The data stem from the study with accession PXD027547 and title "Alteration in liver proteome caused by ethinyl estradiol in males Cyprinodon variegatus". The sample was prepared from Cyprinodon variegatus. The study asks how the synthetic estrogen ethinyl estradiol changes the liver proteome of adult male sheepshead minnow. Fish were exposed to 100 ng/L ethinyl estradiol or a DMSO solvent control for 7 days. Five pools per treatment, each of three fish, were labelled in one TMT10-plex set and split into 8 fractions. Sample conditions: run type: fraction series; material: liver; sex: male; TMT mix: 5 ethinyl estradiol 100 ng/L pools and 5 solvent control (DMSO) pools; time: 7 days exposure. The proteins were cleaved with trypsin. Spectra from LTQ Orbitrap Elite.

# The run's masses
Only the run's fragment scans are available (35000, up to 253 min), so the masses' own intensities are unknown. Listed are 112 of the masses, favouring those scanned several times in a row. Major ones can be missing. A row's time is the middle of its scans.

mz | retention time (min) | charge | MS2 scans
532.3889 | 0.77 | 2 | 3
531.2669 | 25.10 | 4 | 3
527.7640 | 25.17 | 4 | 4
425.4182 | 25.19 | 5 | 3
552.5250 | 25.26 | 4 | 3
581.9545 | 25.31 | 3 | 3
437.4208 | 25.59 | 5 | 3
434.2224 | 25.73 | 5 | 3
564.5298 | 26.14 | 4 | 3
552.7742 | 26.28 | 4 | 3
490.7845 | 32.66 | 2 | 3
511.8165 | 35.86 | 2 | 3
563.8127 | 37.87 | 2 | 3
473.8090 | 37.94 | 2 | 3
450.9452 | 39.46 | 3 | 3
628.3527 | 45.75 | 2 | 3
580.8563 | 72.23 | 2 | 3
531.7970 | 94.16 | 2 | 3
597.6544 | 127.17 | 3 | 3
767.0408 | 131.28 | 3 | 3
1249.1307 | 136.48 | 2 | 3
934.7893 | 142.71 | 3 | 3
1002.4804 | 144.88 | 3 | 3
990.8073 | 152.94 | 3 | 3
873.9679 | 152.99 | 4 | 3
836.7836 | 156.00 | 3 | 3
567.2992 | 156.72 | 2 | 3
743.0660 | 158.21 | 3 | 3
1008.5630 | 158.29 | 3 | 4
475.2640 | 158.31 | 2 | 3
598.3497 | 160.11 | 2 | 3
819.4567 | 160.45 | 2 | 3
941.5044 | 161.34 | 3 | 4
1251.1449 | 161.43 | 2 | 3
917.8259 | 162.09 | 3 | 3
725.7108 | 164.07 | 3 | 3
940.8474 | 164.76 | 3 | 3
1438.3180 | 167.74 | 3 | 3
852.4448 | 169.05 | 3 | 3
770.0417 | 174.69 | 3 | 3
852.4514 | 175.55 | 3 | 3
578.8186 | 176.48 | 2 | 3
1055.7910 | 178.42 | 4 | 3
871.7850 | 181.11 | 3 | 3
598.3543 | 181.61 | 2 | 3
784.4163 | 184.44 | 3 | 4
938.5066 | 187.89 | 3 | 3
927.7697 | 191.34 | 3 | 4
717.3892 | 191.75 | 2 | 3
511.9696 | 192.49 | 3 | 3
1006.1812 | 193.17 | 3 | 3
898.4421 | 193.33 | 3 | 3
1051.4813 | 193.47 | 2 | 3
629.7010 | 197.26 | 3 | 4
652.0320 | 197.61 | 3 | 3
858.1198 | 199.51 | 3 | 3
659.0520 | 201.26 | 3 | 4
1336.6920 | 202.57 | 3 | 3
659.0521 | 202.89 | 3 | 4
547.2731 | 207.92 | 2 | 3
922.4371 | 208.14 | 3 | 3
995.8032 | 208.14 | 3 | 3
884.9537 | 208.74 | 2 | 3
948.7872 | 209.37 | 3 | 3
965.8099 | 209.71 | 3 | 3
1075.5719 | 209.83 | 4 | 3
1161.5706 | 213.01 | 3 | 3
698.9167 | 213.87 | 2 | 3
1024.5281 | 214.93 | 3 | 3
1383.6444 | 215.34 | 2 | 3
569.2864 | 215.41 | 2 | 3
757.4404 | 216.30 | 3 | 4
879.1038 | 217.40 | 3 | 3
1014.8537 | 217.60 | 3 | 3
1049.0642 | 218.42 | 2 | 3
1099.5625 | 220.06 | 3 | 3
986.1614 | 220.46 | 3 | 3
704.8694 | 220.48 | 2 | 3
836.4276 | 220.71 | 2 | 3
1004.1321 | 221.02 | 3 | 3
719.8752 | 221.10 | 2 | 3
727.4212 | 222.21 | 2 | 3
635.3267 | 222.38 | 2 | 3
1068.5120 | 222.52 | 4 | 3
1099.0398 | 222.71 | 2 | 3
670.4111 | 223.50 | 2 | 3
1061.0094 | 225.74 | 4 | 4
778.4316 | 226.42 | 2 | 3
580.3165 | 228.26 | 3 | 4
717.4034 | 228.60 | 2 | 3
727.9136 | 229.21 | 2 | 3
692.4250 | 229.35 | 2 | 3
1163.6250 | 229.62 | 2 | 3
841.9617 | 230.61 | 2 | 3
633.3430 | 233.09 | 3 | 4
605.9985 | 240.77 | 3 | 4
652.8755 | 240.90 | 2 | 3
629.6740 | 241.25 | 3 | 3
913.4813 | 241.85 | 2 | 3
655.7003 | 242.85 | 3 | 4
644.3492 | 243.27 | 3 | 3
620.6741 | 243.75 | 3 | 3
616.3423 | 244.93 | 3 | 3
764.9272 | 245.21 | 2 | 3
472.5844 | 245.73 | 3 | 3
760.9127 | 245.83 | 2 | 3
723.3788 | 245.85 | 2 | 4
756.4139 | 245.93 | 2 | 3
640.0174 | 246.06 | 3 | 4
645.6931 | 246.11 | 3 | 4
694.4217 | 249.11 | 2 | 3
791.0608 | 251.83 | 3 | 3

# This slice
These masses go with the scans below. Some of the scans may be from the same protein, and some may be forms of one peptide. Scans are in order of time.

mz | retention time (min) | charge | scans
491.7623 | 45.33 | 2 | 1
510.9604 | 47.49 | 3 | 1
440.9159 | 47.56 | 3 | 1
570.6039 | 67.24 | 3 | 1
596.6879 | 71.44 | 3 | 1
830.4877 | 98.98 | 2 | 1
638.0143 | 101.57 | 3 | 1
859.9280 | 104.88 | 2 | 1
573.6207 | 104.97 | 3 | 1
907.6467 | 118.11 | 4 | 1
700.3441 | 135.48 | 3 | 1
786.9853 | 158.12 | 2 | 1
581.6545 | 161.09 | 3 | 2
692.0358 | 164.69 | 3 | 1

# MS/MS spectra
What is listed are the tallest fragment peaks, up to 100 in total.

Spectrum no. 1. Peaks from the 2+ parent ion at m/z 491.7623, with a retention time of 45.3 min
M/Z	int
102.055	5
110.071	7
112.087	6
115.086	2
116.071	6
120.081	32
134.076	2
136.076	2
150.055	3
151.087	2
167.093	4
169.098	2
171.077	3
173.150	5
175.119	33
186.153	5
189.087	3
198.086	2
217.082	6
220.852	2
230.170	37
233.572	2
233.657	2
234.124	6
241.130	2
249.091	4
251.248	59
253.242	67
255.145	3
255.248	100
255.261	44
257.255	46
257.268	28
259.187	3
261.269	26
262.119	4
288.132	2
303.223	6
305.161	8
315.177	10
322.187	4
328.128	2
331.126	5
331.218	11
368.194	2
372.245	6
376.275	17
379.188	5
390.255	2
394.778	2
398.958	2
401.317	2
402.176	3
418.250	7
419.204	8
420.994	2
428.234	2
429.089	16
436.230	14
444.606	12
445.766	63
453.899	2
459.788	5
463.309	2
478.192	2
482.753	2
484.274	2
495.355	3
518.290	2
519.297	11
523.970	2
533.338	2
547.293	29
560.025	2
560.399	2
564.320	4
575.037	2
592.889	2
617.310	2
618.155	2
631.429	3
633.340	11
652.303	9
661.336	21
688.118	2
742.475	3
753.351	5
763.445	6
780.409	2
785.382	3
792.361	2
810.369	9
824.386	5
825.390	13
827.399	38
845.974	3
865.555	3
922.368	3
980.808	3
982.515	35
What each peak is: -
Possible sequences: unidentified

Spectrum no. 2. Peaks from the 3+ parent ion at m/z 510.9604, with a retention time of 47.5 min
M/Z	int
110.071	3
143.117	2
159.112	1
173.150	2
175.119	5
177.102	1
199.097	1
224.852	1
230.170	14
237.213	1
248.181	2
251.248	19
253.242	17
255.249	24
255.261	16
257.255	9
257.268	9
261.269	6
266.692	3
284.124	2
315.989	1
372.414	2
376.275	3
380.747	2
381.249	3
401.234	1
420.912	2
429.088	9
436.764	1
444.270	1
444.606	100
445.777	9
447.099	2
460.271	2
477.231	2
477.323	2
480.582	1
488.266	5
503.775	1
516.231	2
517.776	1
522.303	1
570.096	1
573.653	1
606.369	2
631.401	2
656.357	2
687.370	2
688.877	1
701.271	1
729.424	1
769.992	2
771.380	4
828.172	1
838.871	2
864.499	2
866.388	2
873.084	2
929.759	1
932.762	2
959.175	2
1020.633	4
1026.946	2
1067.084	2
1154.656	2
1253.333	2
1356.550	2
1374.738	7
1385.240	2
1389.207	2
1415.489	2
What each peak is:
- 175.119: y1 +R
- 266.692: y2²⁺ +K[+229.1629]
- 380.747: y4²⁺ +VE
- 522.303: y7²⁺ +PAD
- 401.234: b3 +[+229.1629]-GGG
- 488.266: b4 +S
- 656.357: b6 +PA
- 771.380: b7 +D
- 460.271: a4
- 230.170: whole tag
Possible sequences: {"[+229.1629]-GGGSPADVEK[+229.1629]R": "90%"}
Source protein: 60 kDa heat shock protein, mitochondrial (A0A3Q2DP15)

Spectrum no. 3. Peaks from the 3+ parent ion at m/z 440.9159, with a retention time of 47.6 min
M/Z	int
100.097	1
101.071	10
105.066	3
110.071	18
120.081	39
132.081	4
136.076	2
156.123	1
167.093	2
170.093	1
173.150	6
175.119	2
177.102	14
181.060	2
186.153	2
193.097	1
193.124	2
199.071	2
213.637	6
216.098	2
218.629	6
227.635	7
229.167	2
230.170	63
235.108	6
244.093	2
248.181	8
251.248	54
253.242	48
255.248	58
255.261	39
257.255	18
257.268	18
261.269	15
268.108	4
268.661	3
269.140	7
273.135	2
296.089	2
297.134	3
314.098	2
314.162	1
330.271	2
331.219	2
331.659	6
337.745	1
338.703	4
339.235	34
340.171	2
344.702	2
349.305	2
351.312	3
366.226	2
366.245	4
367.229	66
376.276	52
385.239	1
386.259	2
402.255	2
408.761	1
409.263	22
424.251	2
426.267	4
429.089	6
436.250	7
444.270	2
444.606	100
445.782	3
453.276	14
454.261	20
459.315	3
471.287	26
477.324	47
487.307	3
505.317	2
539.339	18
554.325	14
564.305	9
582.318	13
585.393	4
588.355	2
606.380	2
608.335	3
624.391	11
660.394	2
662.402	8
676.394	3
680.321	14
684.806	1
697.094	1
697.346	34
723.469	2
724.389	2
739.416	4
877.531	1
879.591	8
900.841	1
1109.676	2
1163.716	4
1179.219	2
What each peak is:
- 376.276: y1 +K[+229.1629]
- 477.324: y2 +T
- 624.391: y3 +F
- 739.416: y4 +D
- 367.229: b1 +[+229.1629]-H
- 454.261: b2 +S
- 227.635: b2²⁺
- 582.318: b3 +Q
- 697.346: b4 +D
- 459.315: y2-H2O
- 606.380: y3-H2O
- 436.250: b2-H2O
- 218.629: b2-H2O²⁺
- 564.305: b3-H2O
- 680.321: b4-NH3
- 340.171: b4-H2O²⁺
- 339.235: a1
- 426.267: a2
- 554.325: a3
- 101.071: imm Q
- 110.071: imm H
- 120.081: imm F
- 230.170: whole tag
Possible sequences: {"[+229.1629]-HSQDFTK[+229.1629]": "99%"}
Source protein: Glycine N-acyltransferase-like protein (A0A3Q2GAQ9)

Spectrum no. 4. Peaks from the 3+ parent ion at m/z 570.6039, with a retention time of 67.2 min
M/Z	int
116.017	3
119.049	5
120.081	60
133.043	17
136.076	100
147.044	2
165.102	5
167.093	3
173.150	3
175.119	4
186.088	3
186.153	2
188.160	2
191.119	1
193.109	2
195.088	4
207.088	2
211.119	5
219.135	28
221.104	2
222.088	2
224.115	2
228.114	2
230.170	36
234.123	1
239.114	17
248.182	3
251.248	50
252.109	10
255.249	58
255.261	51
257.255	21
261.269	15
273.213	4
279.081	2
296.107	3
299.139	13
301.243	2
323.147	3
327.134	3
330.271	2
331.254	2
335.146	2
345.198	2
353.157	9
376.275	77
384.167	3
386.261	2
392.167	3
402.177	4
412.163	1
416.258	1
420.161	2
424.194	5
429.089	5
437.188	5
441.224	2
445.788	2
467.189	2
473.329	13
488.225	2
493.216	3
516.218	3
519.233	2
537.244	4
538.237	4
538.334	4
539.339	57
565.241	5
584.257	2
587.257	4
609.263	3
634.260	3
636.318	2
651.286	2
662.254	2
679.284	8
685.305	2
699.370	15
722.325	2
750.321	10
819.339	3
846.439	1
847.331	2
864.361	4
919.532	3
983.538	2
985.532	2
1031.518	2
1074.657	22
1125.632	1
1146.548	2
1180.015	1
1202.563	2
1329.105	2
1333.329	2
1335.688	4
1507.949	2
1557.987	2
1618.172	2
What each peak is:
- 376.275: y1 +K[+229.1629]
- 539.339: y2 +Y
- 699.370: y3 +C[+57.0215]
- 846.439: y4 +F
- 1031.518: y6 +AN
- 327.134: b2 +YY
- 565.241: b4 +TH
- 679.284: b5 +N
- 750.321: b6 +A
- 864.361: b7 +N
- 662.254: b5-NH3
- 847.331: b7-NH3
- 299.139: a2
- 537.244: a4
- 651.286: a5
- 722.325: a6
- 186.088: int(NA)
- 211.119: int(TH-CO)
- 221.104: int(TH-H2O)
- 224.115: int(HN-CO)
- 239.114: int(TH)
- 252.109: int(HN)
- 323.147: int(HNA)
- 335.146: int(THN-H2O)
- 353.157: int(THN)
- 384.167: int(YTH-H2O)
- 402.177: int(YTH)
- 424.194: int(THNA)
- 437.188: int(HNAN)
- 516.218: int(YTHN)
- 120.081: imm F
- 133.043: imm C(cam)
- 136.076: imm Y
- 230.170: whole tag
Possible sequences: {"YYTHNANFC[+57.0215]YK[+229.1629]": "99%"}
Source protein: Sorbitol dehydrogenase (A0A3Q2EBA6)

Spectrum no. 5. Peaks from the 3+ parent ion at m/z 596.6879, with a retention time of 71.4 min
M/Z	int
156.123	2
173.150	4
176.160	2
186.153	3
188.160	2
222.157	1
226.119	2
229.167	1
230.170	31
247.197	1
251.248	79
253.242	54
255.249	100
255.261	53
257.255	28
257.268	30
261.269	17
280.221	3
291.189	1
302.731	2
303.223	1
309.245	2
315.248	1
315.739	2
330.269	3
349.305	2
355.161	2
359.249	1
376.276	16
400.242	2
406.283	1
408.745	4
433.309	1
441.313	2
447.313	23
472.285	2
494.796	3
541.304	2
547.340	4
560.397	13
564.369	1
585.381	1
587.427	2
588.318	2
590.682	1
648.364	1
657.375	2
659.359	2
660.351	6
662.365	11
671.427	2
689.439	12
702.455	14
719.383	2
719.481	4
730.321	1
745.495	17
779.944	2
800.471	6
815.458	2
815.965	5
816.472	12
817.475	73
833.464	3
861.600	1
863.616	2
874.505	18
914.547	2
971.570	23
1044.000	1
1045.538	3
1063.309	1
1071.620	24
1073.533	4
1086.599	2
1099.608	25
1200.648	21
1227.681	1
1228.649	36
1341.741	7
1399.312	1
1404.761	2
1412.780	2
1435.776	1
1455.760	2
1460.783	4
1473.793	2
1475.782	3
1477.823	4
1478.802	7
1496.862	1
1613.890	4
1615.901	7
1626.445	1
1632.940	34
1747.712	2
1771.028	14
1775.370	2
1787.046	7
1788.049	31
What each peak is:
- 376.276: y1 +K[+229.1629]
- 447.313: y2 +A
- 560.397: y3 +L
- 689.439: y4 +E
- 914.547: y6 +PQ
- 1086.599: y8 +DG
- 587.427: b1 +[+229.1629]-K[+229.1629]
- 702.455: b2 +D
- 817.475: b3 +D
- 874.505: b4 +G
- 1099.608: b6 +PQ
- 1228.649: b7 +E
- 1341.741: b8 +L
- 1412.780: b9 +A
- 359.249: y1-NH3
- 671.427: y4-H2O
- 400.242: b3-H2O²⁺
- 541.304: b6-H2O²⁺
- 662.365: b8-H2O²⁺
- 1071.620: a6
- 590.682: precursor-H2O³⁺
- 1788.049: precursor
- 355.161: int(PQE)
- 230.170: whole tag
Possible sequences: {"[+229.1629]-K[+229.1629]DDGPQELAK[+229.1629]": "99%"}
Source protein: Sorbitol dehydrogenase (A0A3Q2EBA6)

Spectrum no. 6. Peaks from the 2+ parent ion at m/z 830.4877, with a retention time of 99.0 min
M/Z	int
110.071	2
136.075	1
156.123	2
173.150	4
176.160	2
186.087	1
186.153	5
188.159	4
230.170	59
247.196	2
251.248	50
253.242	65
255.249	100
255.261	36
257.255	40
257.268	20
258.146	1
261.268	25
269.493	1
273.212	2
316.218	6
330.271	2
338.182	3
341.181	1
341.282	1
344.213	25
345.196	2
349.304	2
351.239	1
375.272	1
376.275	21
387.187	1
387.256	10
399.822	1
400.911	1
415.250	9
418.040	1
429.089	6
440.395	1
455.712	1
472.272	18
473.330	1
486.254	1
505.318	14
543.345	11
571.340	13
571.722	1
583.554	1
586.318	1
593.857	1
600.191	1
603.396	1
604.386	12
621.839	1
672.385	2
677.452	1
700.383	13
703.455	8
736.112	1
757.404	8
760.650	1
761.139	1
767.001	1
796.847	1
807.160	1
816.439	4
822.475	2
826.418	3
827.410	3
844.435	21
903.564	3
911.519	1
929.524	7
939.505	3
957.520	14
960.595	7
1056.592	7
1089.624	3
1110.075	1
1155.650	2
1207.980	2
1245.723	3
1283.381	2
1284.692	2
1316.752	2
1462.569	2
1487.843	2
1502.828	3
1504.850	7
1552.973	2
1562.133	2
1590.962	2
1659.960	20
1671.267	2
What each peak is:
- 376.275: y1 +K[+229.1629]
- 505.318: y2 +E
- 604.386: y3 +V
- 703.455: y4 +V
- 903.564: y6 +SL
- 960.595: y7 +G
- 1245.723: y10 +GVE
- 1316.752: y11 +A
- 344.213: b1 +[+229.1629]-N
- 415.250: b2 +A
- 472.272: b3 +G
- 571.340: b4 +V
- 700.383: b5 +E
- 757.404: b6 +G
- 844.435: b7 +S
- 957.520: b8 +L
- 1056.592: b9 +V
- 1155.650: b10 +V
- 1284.692: b11 +E
- 826.418: b7-H2O
- 827.410: b7-NH3
- 939.505: b8-H2O
- 316.218: a1
- 387.256: a2
- 543.345: a4
- 672.385: a5
- 816.439: a7
- 929.524: a8
- 1659.960: precursor
- 258.146: int(GSL)
- 387.187: int(EGSL)
- 230.170: whole tag
Possible sequences: {"[+229.1629]-NAGVEGSLVVEK[+229.1629]": "99%"}
Source protein: 60 kDa heat shock protein, mitochondrial (A0A3Q2DP15)

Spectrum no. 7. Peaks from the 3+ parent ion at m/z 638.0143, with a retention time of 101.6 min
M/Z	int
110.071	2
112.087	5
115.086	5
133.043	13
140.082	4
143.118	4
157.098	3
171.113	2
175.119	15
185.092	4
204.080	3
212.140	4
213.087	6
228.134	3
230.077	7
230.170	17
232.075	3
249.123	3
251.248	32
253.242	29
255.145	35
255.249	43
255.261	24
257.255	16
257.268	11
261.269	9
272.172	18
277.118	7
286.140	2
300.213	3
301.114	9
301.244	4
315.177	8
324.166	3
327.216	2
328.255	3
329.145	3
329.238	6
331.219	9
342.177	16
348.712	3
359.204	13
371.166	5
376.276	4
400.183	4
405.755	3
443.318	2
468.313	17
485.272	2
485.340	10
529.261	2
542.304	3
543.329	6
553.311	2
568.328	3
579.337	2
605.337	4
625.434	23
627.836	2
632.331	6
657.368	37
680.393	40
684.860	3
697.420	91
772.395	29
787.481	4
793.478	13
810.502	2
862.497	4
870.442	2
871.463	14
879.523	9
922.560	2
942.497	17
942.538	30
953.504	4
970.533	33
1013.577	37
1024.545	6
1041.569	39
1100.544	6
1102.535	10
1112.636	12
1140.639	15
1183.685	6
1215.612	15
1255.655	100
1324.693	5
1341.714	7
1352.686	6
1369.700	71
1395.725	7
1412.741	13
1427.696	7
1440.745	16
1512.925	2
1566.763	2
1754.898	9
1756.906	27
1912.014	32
What each peak is:
- 175.119: y1 +R
- 272.172: y2 +P
- 359.204: y3 +S
- 543.329: y5 +AI
- 657.368: y6 +N
- 772.395: y7 +D
- 871.463: y8 +V
- 942.497: y9 +A
- 1102.535: y10 +C[+57.0215]
- 1215.612: y11 +L
- 1427.696: y13 +PD
- 329.238: b1 +[+229.1629]-V
- 485.340: b2 +R
- 697.420: b4 +PD
- 810.502: b5 +L
- 405.755: b5²⁺
- 970.533: b6 +C[+57.0215]
- 1041.569: b7 +A
- 1140.639: b8 +V
- 1255.655: b9 +D
- 1369.700: b10 +N
- 1440.745: b11 +A
- 255.145: y2-NH3
- 342.177: y3-NH3
- 228.134: y4-NH3²⁺
- 1566.763: y14-NH3
- 468.313: b2-NH3
- 680.393: b4-NH3
- 793.478: b5-NH3
- 953.504: b6-NH3
- 1024.545: b7-NH3
- 1352.686: b10-NH3
- 301.244: a1
- 942.538: a6
- 1013.577: a7
- 1341.714: a10
- 1912.014: precursor
- 143.118: int(AV-CO)
- 157.098: int(SP-CO)
- 171.113: int(AV)
- 185.092: int(SP)
- 204.080: int(C[+57.0215]A-CO)
- 213.087: int(PD)
- 230.077: int(DN)
- 232.075: int(C[+57.0215]A)
- 286.140: int(AVD)
- 301.114: int(DNA)
- 329.145: int(VDN)
- 400.183: int(AVDN)
- 112.087: imm R-NH3
- 133.043: imm C(cam)
- 230.170: whole tag
Possible sequences: {"[+229.1629]-VRPDLC[+57.0215]AVDNAISPR": "99%"}
Source protein: 2-amino-3-carboxymuconate-6-semialdehyde decarboxylase (A0A3Q2EHB3)

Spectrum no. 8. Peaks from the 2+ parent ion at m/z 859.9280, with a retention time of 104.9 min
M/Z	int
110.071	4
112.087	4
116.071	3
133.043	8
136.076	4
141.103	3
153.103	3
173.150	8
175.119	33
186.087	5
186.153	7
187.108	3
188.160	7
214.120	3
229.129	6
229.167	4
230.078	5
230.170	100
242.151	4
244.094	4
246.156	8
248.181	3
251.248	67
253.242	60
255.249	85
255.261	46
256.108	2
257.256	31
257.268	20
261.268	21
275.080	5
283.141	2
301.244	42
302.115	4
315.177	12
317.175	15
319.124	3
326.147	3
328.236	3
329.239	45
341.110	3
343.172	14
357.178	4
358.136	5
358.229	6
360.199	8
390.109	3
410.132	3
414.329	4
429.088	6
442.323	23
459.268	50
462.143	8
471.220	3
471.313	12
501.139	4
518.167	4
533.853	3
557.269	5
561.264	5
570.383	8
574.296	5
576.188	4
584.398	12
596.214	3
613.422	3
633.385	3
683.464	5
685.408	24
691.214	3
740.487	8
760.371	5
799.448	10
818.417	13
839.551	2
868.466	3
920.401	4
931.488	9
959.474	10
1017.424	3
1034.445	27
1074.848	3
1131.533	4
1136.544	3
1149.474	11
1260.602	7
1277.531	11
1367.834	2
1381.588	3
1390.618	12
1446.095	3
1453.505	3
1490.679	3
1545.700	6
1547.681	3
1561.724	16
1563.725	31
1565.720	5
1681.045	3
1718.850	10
What each peak is:
- 175.119: y1 +R
- 246.156: y2 +A
- 360.199: y3 +N
- 459.268: y4 +V
- 574.296: y5 +D
- 760.371: y6 +W
- 920.401: y7 +C[+57.0215]
- 1034.445: y8 +N
- 1149.474: y9 +D
- 1277.531: y10 +Q
- 1390.618: y11 +I
- 329.239: b1 +[+229.1629]-V
- 442.323: b2 +I
- 570.383: b3 +Q
- 685.408: b4 +D
- 799.448: b5 +N
- 959.474: b6 +C[+57.0215]
- 229.129: y2-NH3
- 343.172: y3-NH3
- 557.269: y5-NH3
- 1017.424: y8-NH3
- 301.244: a1
- 414.329: a2
- 931.488: a6
- 1718.850: precursor
- 357.178: int(IQD)
- 358.136: int(QDN)
- 390.109: int(DNC[+57.0215])
- 462.143: int(C[+57.0215]WD)
- 471.220: int(IQDN)
- 518.167: int(QDNC[+57.0215])
- 576.188: int(DNC[+57.0215]W)
- 112.087: imm R-NH3
- 133.043: imm C(cam)
- 230.170: whole tag
Possible sequences: {"[+229.1629]-VIQDNC[+57.0215]WDVNAR": "99%"}
Source protein: 2-amino-3-carboxymuconate-6-semialdehyde decarboxylase (A0A3Q2EHB3)

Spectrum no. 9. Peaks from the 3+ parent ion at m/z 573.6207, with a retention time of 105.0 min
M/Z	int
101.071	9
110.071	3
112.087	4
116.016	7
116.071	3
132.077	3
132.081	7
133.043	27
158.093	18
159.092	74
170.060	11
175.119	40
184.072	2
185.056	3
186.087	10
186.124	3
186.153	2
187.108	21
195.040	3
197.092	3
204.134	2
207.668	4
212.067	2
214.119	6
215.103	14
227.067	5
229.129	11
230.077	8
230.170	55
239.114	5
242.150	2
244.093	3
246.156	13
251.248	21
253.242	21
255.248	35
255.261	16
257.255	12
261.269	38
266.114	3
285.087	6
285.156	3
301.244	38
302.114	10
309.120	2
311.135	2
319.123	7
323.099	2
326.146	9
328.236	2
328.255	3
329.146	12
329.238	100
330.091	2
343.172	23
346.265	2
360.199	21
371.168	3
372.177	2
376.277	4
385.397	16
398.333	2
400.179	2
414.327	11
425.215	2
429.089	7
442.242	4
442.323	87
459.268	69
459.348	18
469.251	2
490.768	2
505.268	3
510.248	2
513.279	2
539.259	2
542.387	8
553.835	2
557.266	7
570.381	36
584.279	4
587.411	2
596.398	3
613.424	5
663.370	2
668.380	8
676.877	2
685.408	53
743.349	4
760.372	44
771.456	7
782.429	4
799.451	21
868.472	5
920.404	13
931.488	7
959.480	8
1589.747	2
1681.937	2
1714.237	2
The same neutral mass as scan 8, at another charge and at about the same time. The peaks in common include that scan's b5, b6, y1, y2, y3, y4, y6 and y7.
What each peak is:
- 175.119: y1 +R
- 246.156: y2 +A
- 360.199: y3 +N
- 459.268: y4 +V
- 760.372: y6 +WD
- 920.404: y7 +C[+57.0215]
- 329.238: b1 +[+229.1629]-V
- 442.323: b2 +I
- 570.381: b3 +Q
- 685.408: b4 +D
- 799.451: b5 +N
- 959.480: b6 +C[+57.0215]
- 158.093: y1-NH3
- 229.129: y2-NH3
- 343.172: y3-NH3
- 442.242: y4-NH3
- 557.266: y5-NH3
- 743.349: y6-NH3
- 372.177: y6-NH3²⁺
- 668.380: b4-NH3
- 782.429: b5-NH3
- 301.244: a1
- 414.327: a2
- 542.387: a3
- 771.456: a5
- 931.488: a6
- 186.087: int(NA)
- 186.124: int(VN-CO)
- 187.108: int(DV-CO)
- 214.119: int(VN)
- 215.103: int(DV)
- 230.077: int(DN)
- 242.150: int(IQ)
- 244.093: int(QD)
- 285.156: int(VNA)
- 302.114: int(WD)
- 329.146: int(DVN)
- 101.071: imm Q
- 112.087: imm R-NH3
- 133.043: imm C(cam)
- 159.092: imm W
- 230.170: whole tag
Possible sequences: {"[+229.1629]-VIQDNC[+57.0215]WDVNAR": "99%"}
Source protein: 2-amino-3-carboxymuconate-6-semialdehyde decarboxylase (A0A3Q2EHB3)

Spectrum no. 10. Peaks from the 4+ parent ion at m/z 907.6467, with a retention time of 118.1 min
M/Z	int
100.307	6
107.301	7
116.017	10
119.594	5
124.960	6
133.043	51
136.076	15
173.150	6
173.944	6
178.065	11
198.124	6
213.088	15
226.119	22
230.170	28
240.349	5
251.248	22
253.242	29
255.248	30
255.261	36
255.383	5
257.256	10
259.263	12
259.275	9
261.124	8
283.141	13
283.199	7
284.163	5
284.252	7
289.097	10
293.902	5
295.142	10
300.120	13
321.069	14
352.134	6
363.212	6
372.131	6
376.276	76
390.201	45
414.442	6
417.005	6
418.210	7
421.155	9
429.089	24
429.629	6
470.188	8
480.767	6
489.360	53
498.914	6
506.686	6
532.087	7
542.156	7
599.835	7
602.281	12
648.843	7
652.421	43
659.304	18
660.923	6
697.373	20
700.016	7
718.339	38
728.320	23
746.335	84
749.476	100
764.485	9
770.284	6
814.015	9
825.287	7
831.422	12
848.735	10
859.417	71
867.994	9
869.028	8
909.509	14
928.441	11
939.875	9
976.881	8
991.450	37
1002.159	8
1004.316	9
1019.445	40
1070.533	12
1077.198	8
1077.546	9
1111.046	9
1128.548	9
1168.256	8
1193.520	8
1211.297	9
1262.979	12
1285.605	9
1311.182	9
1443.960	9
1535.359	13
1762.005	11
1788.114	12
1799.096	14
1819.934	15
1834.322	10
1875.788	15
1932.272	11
What each peak is:
- 376.276: y1 +K[+229.1629]
- 489.360: y2 +L
- 652.421: y3 +Y
- 749.476: y4 +P
- 909.509: y5 +C[+57.0215]
- 390.201: b1 +[+229.1629]-C[+57.0215]
- 602.281: b3 +PD
- 659.304: b4 +G
- 746.335: b5 +S
- 859.417: b6 +L
- 1019.445: b7 +C[+57.0215]
- 728.320: b5-H2O
- 718.339: a5
- 831.422: a6
- 991.450: a7
- 283.141: int(PQG)
- 300.120: int(PDS)
- 421.155: int(C[+57.0215]PY)
- 133.043: imm C(cam)
- 136.076: imm Y
- 230.170: whole tag
Possible sequences: {"[+229.1629]-C[+57.0215]PDGSLC[+57.0215]PDSSTC[+57.0215]C[+57.0215]QTPQGYGC[+57.0215]C[+57.0215]PYLK[+229.1629] picked at isotope +1": "90%"}
Source protein: Granulins-like (A0A3Q2D150)

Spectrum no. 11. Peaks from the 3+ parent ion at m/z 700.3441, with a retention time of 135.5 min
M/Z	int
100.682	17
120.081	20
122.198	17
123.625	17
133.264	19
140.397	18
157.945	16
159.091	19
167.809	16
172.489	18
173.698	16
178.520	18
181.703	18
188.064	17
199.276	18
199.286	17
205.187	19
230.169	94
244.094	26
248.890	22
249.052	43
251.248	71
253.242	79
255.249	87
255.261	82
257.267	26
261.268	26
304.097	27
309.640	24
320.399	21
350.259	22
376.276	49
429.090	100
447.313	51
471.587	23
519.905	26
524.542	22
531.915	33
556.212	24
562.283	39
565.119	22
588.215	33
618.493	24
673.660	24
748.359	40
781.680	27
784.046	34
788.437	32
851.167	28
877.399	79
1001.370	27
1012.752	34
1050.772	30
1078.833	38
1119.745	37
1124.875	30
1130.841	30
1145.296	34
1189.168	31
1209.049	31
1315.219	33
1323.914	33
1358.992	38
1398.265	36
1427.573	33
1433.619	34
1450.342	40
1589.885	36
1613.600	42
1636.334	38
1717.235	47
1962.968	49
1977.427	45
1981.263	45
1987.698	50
What each peak is:
- 376.276: y1 +K[+229.1629]
- 447.313: y2 +A
- 562.283: b4
- 748.359: b5 +W
- 877.399: b6 +E
- 159.091: imm W
- 230.169: whole tag
Possible sequences: {"[+229.1629]-MSGGWELEMN[+0.9840]GTEAK[+229.1629]": "60%", "something unlisted": "40%"}
Source protein: Complement component 1 Q subcomponent-binding protein, mitochondrial (A0A3Q2CUA0), if the peptide is right

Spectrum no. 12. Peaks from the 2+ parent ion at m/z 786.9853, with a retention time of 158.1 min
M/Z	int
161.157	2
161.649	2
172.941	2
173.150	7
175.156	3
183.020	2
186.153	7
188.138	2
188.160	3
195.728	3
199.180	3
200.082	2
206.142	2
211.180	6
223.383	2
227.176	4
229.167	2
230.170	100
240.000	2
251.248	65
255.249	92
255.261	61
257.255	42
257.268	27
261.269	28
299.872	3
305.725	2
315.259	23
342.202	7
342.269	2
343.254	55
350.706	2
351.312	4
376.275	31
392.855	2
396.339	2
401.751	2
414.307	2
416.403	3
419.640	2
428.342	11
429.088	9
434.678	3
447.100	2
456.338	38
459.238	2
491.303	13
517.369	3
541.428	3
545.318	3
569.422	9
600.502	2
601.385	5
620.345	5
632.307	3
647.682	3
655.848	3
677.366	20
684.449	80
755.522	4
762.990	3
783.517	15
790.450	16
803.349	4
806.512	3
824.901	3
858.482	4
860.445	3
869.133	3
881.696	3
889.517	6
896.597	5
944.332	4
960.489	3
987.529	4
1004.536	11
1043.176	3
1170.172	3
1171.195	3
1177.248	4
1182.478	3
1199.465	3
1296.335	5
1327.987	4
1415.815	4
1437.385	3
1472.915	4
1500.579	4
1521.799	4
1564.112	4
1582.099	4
What each peak is:
- 376.275: y1 +K[+229.1629]
- 491.303: y2 +D
- 620.345: y3 +E
- 677.366: y4 +G
- 790.450: y5 +I
- 889.517: y6 +V
- 1004.536: y7 +D
- 343.254: b1 +[+229.1629]-L
- 456.338: b2 +L
- 569.422: b3 +I
- 684.449: b4 +D
- 783.517: b5 +V
- 896.597: b6 +I
- 315.259: a1
- 428.342: a2
- 541.428: a3
- 755.522: a5
- 342.202: int(LID)
- 230.170: whole tag
Possible sequences: {"[+229.1629]-LLIDVIGEDK[+229.1629]": "99%"}
Source protein: 2-amino-3-carboxymuconate-6-semialdehyde decarboxylase (A0A3Q2EHB3)

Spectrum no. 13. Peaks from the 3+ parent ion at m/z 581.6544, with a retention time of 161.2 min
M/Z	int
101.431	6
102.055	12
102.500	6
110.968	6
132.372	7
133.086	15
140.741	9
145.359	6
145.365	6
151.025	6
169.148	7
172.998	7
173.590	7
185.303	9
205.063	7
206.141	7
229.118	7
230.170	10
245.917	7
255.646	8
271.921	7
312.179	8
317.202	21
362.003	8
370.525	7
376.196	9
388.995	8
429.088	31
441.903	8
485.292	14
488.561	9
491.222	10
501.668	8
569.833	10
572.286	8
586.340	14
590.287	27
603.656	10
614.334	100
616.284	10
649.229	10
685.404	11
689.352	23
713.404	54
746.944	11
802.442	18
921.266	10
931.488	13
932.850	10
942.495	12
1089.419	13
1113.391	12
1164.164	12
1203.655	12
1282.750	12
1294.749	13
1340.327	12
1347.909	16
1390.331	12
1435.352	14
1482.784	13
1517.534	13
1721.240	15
What each peak is:
- 376.196: y3 +NSR
- 491.222: y4 +D
- 590.287: y5 +V
- 689.352: y6 +V
- 802.442: y7 +L
- 931.488: y8 +E
- 317.202: b1 +[+229.1629]-S
- 485.292: b3 +PA
- 614.334: b4 +E
- 713.404: b5 +V
- 586.340: a4
- 685.404: a5
- 102.055: imm E
- 230.170: whole tag
Possible sequences: {"[+229.1629]-SPAEVVELVVDNSR": "99%"}
Source protein: Acidic leucine-rich nuclear phosphoprotein 32 family member (A0A3Q2DMZ2)

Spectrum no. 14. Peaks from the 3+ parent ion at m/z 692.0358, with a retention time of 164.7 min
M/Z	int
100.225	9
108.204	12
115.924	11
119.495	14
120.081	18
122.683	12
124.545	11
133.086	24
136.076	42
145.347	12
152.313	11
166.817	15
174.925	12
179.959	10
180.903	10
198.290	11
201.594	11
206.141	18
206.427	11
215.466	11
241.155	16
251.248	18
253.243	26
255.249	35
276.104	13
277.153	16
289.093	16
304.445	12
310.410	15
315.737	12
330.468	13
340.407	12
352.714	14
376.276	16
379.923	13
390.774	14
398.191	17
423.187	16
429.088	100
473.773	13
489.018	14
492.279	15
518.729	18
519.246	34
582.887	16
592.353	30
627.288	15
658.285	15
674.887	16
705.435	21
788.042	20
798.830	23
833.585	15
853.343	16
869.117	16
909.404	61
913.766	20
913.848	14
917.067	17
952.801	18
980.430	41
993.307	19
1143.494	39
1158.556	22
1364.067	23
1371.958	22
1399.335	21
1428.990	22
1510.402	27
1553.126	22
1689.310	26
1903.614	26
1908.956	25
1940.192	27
What each peak is:
- 376.276: y1 +K[+229.1629]
- 592.353: y3 +SE
- 705.435: y4 +L
- 519.246: b2 +[+229.1629]-C[+57.0215]E
- 909.404: b5 +FQD
- 980.430: b6 +A
- 1143.494: b7 +Y
- 120.081: imm F
- 136.076: imm Y
Possible sequences: {"[+229.1629]-C[+57.0215]EFQDAYLLLSEK[+229.1629]": "99%"}
Source protein: 60 kDa heat shock protein, mitochondrial (A0A3Q2DP15)

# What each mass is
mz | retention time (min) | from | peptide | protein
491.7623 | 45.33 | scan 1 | not assigned | -
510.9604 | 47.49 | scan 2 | [+229.1629]-GGGSPADVEK[+229.1629]R | 60 kDa heat shock protein, mitochondrial (A0A3Q2DP15)
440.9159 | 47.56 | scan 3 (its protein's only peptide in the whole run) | [+229.1629]-HSQDFTK[+229.1629] | Glycine N-acyltransferase-like protein (A0A3Q2GAQ9) (rests on one peptide)
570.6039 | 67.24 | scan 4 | YYTHNANFC[+57.0215]YK[+229.1629] | Sorbitol dehydrogenase (A0A3Q2EBA6)
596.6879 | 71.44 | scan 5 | [+229.1629]-K[+229.1629]DDGPQELAK[+229.1629] | Sorbitol dehydrogenase (A0A3Q2EBA6)
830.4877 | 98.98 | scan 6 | [+229.1629]-NAGVEGSLVVEK[+229.1629] | 60 kDa heat shock protein, mitochondrial (A0A3Q2DP15)
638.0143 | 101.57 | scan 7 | [+229.1629]-VRPDLC[+57.0215]AVDNAISPR | 2-amino-3-carboxymuconate-6-semialdehyde decarboxylase (A0A3Q2EHB3)
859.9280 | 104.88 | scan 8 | [+229.1629]-VIQDNC[+57.0215]WDVNAR | 2-amino-3-carboxymuconate-6-semialdehyde decarboxylase (A0A3Q2EHB3)
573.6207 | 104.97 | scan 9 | [+229.1629]-VIQDNC[+57.0215]WDVNAR | 2-amino-3-carboxymuconate-6-semialdehyde decarboxylase (A0A3Q2EHB3)
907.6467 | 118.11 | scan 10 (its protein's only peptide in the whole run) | [+229.1629]-C[+57.0215]PDGSLC[+57.0215]PDSSTC[+57.0215]C[+57.0215]QTPQGYGC[+57.0215]C[+57.0215]PYLK[+229.1629] picked at isotope +1 | Granulins-like (A0A3Q2D150) (rests on one peptide)
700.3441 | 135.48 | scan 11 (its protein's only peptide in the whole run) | [+229.1629]-MSGGWELEMN[+0.9840]GTEAK[+229.1629] (uncertain) | Complement component 1 Q subcomponent-binding protein, mitochondrial (A0A3Q2CUA0), if the peptide is right (rests on one peptide)
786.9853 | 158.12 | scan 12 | [+229.1629]-LLIDVIGEDK[+229.1629] | 2-amino-3-carboxymuconate-6-semialdehyde decarboxylase (A0A3Q2EHB3)
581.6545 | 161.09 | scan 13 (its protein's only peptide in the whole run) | [+229.1629]-SPAEVVELVVDNSR | Acidic leucine-rich nuclear phosphoprotein 32 family member (A0A3Q2DMZ2) (rests on one peptide)
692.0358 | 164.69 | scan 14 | [+229.1629]-C[+57.0215]EFQDAYLLLSEK[+229.1629] | 60 kDa heat shock protein, mitochondrial (A0A3Q2DP15)

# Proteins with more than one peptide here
- Scans 2, 6 and 14: 3 peptides of 60 kDa heat shock protein, mitochondrial (A0A3Q2DP15). These scans cover residues 237-249, 360-370 and 482-493 of its 575 residues.
- Scans 4 and 5: 2 peptides of Sorbitol dehydrogenase (A0A3Q2EBA6). These scans cover residues 128-138 and 222-231 of its 354 residues.
- Scans 7, 8, 9 and 12: 3 peptides of 2-amino-3-carboxymuconate-6-semialdehyde decarboxylase (A0A3Q2EHB3). These scans cover residues 48-59, 242-256 and 276-285 of its 336 residues.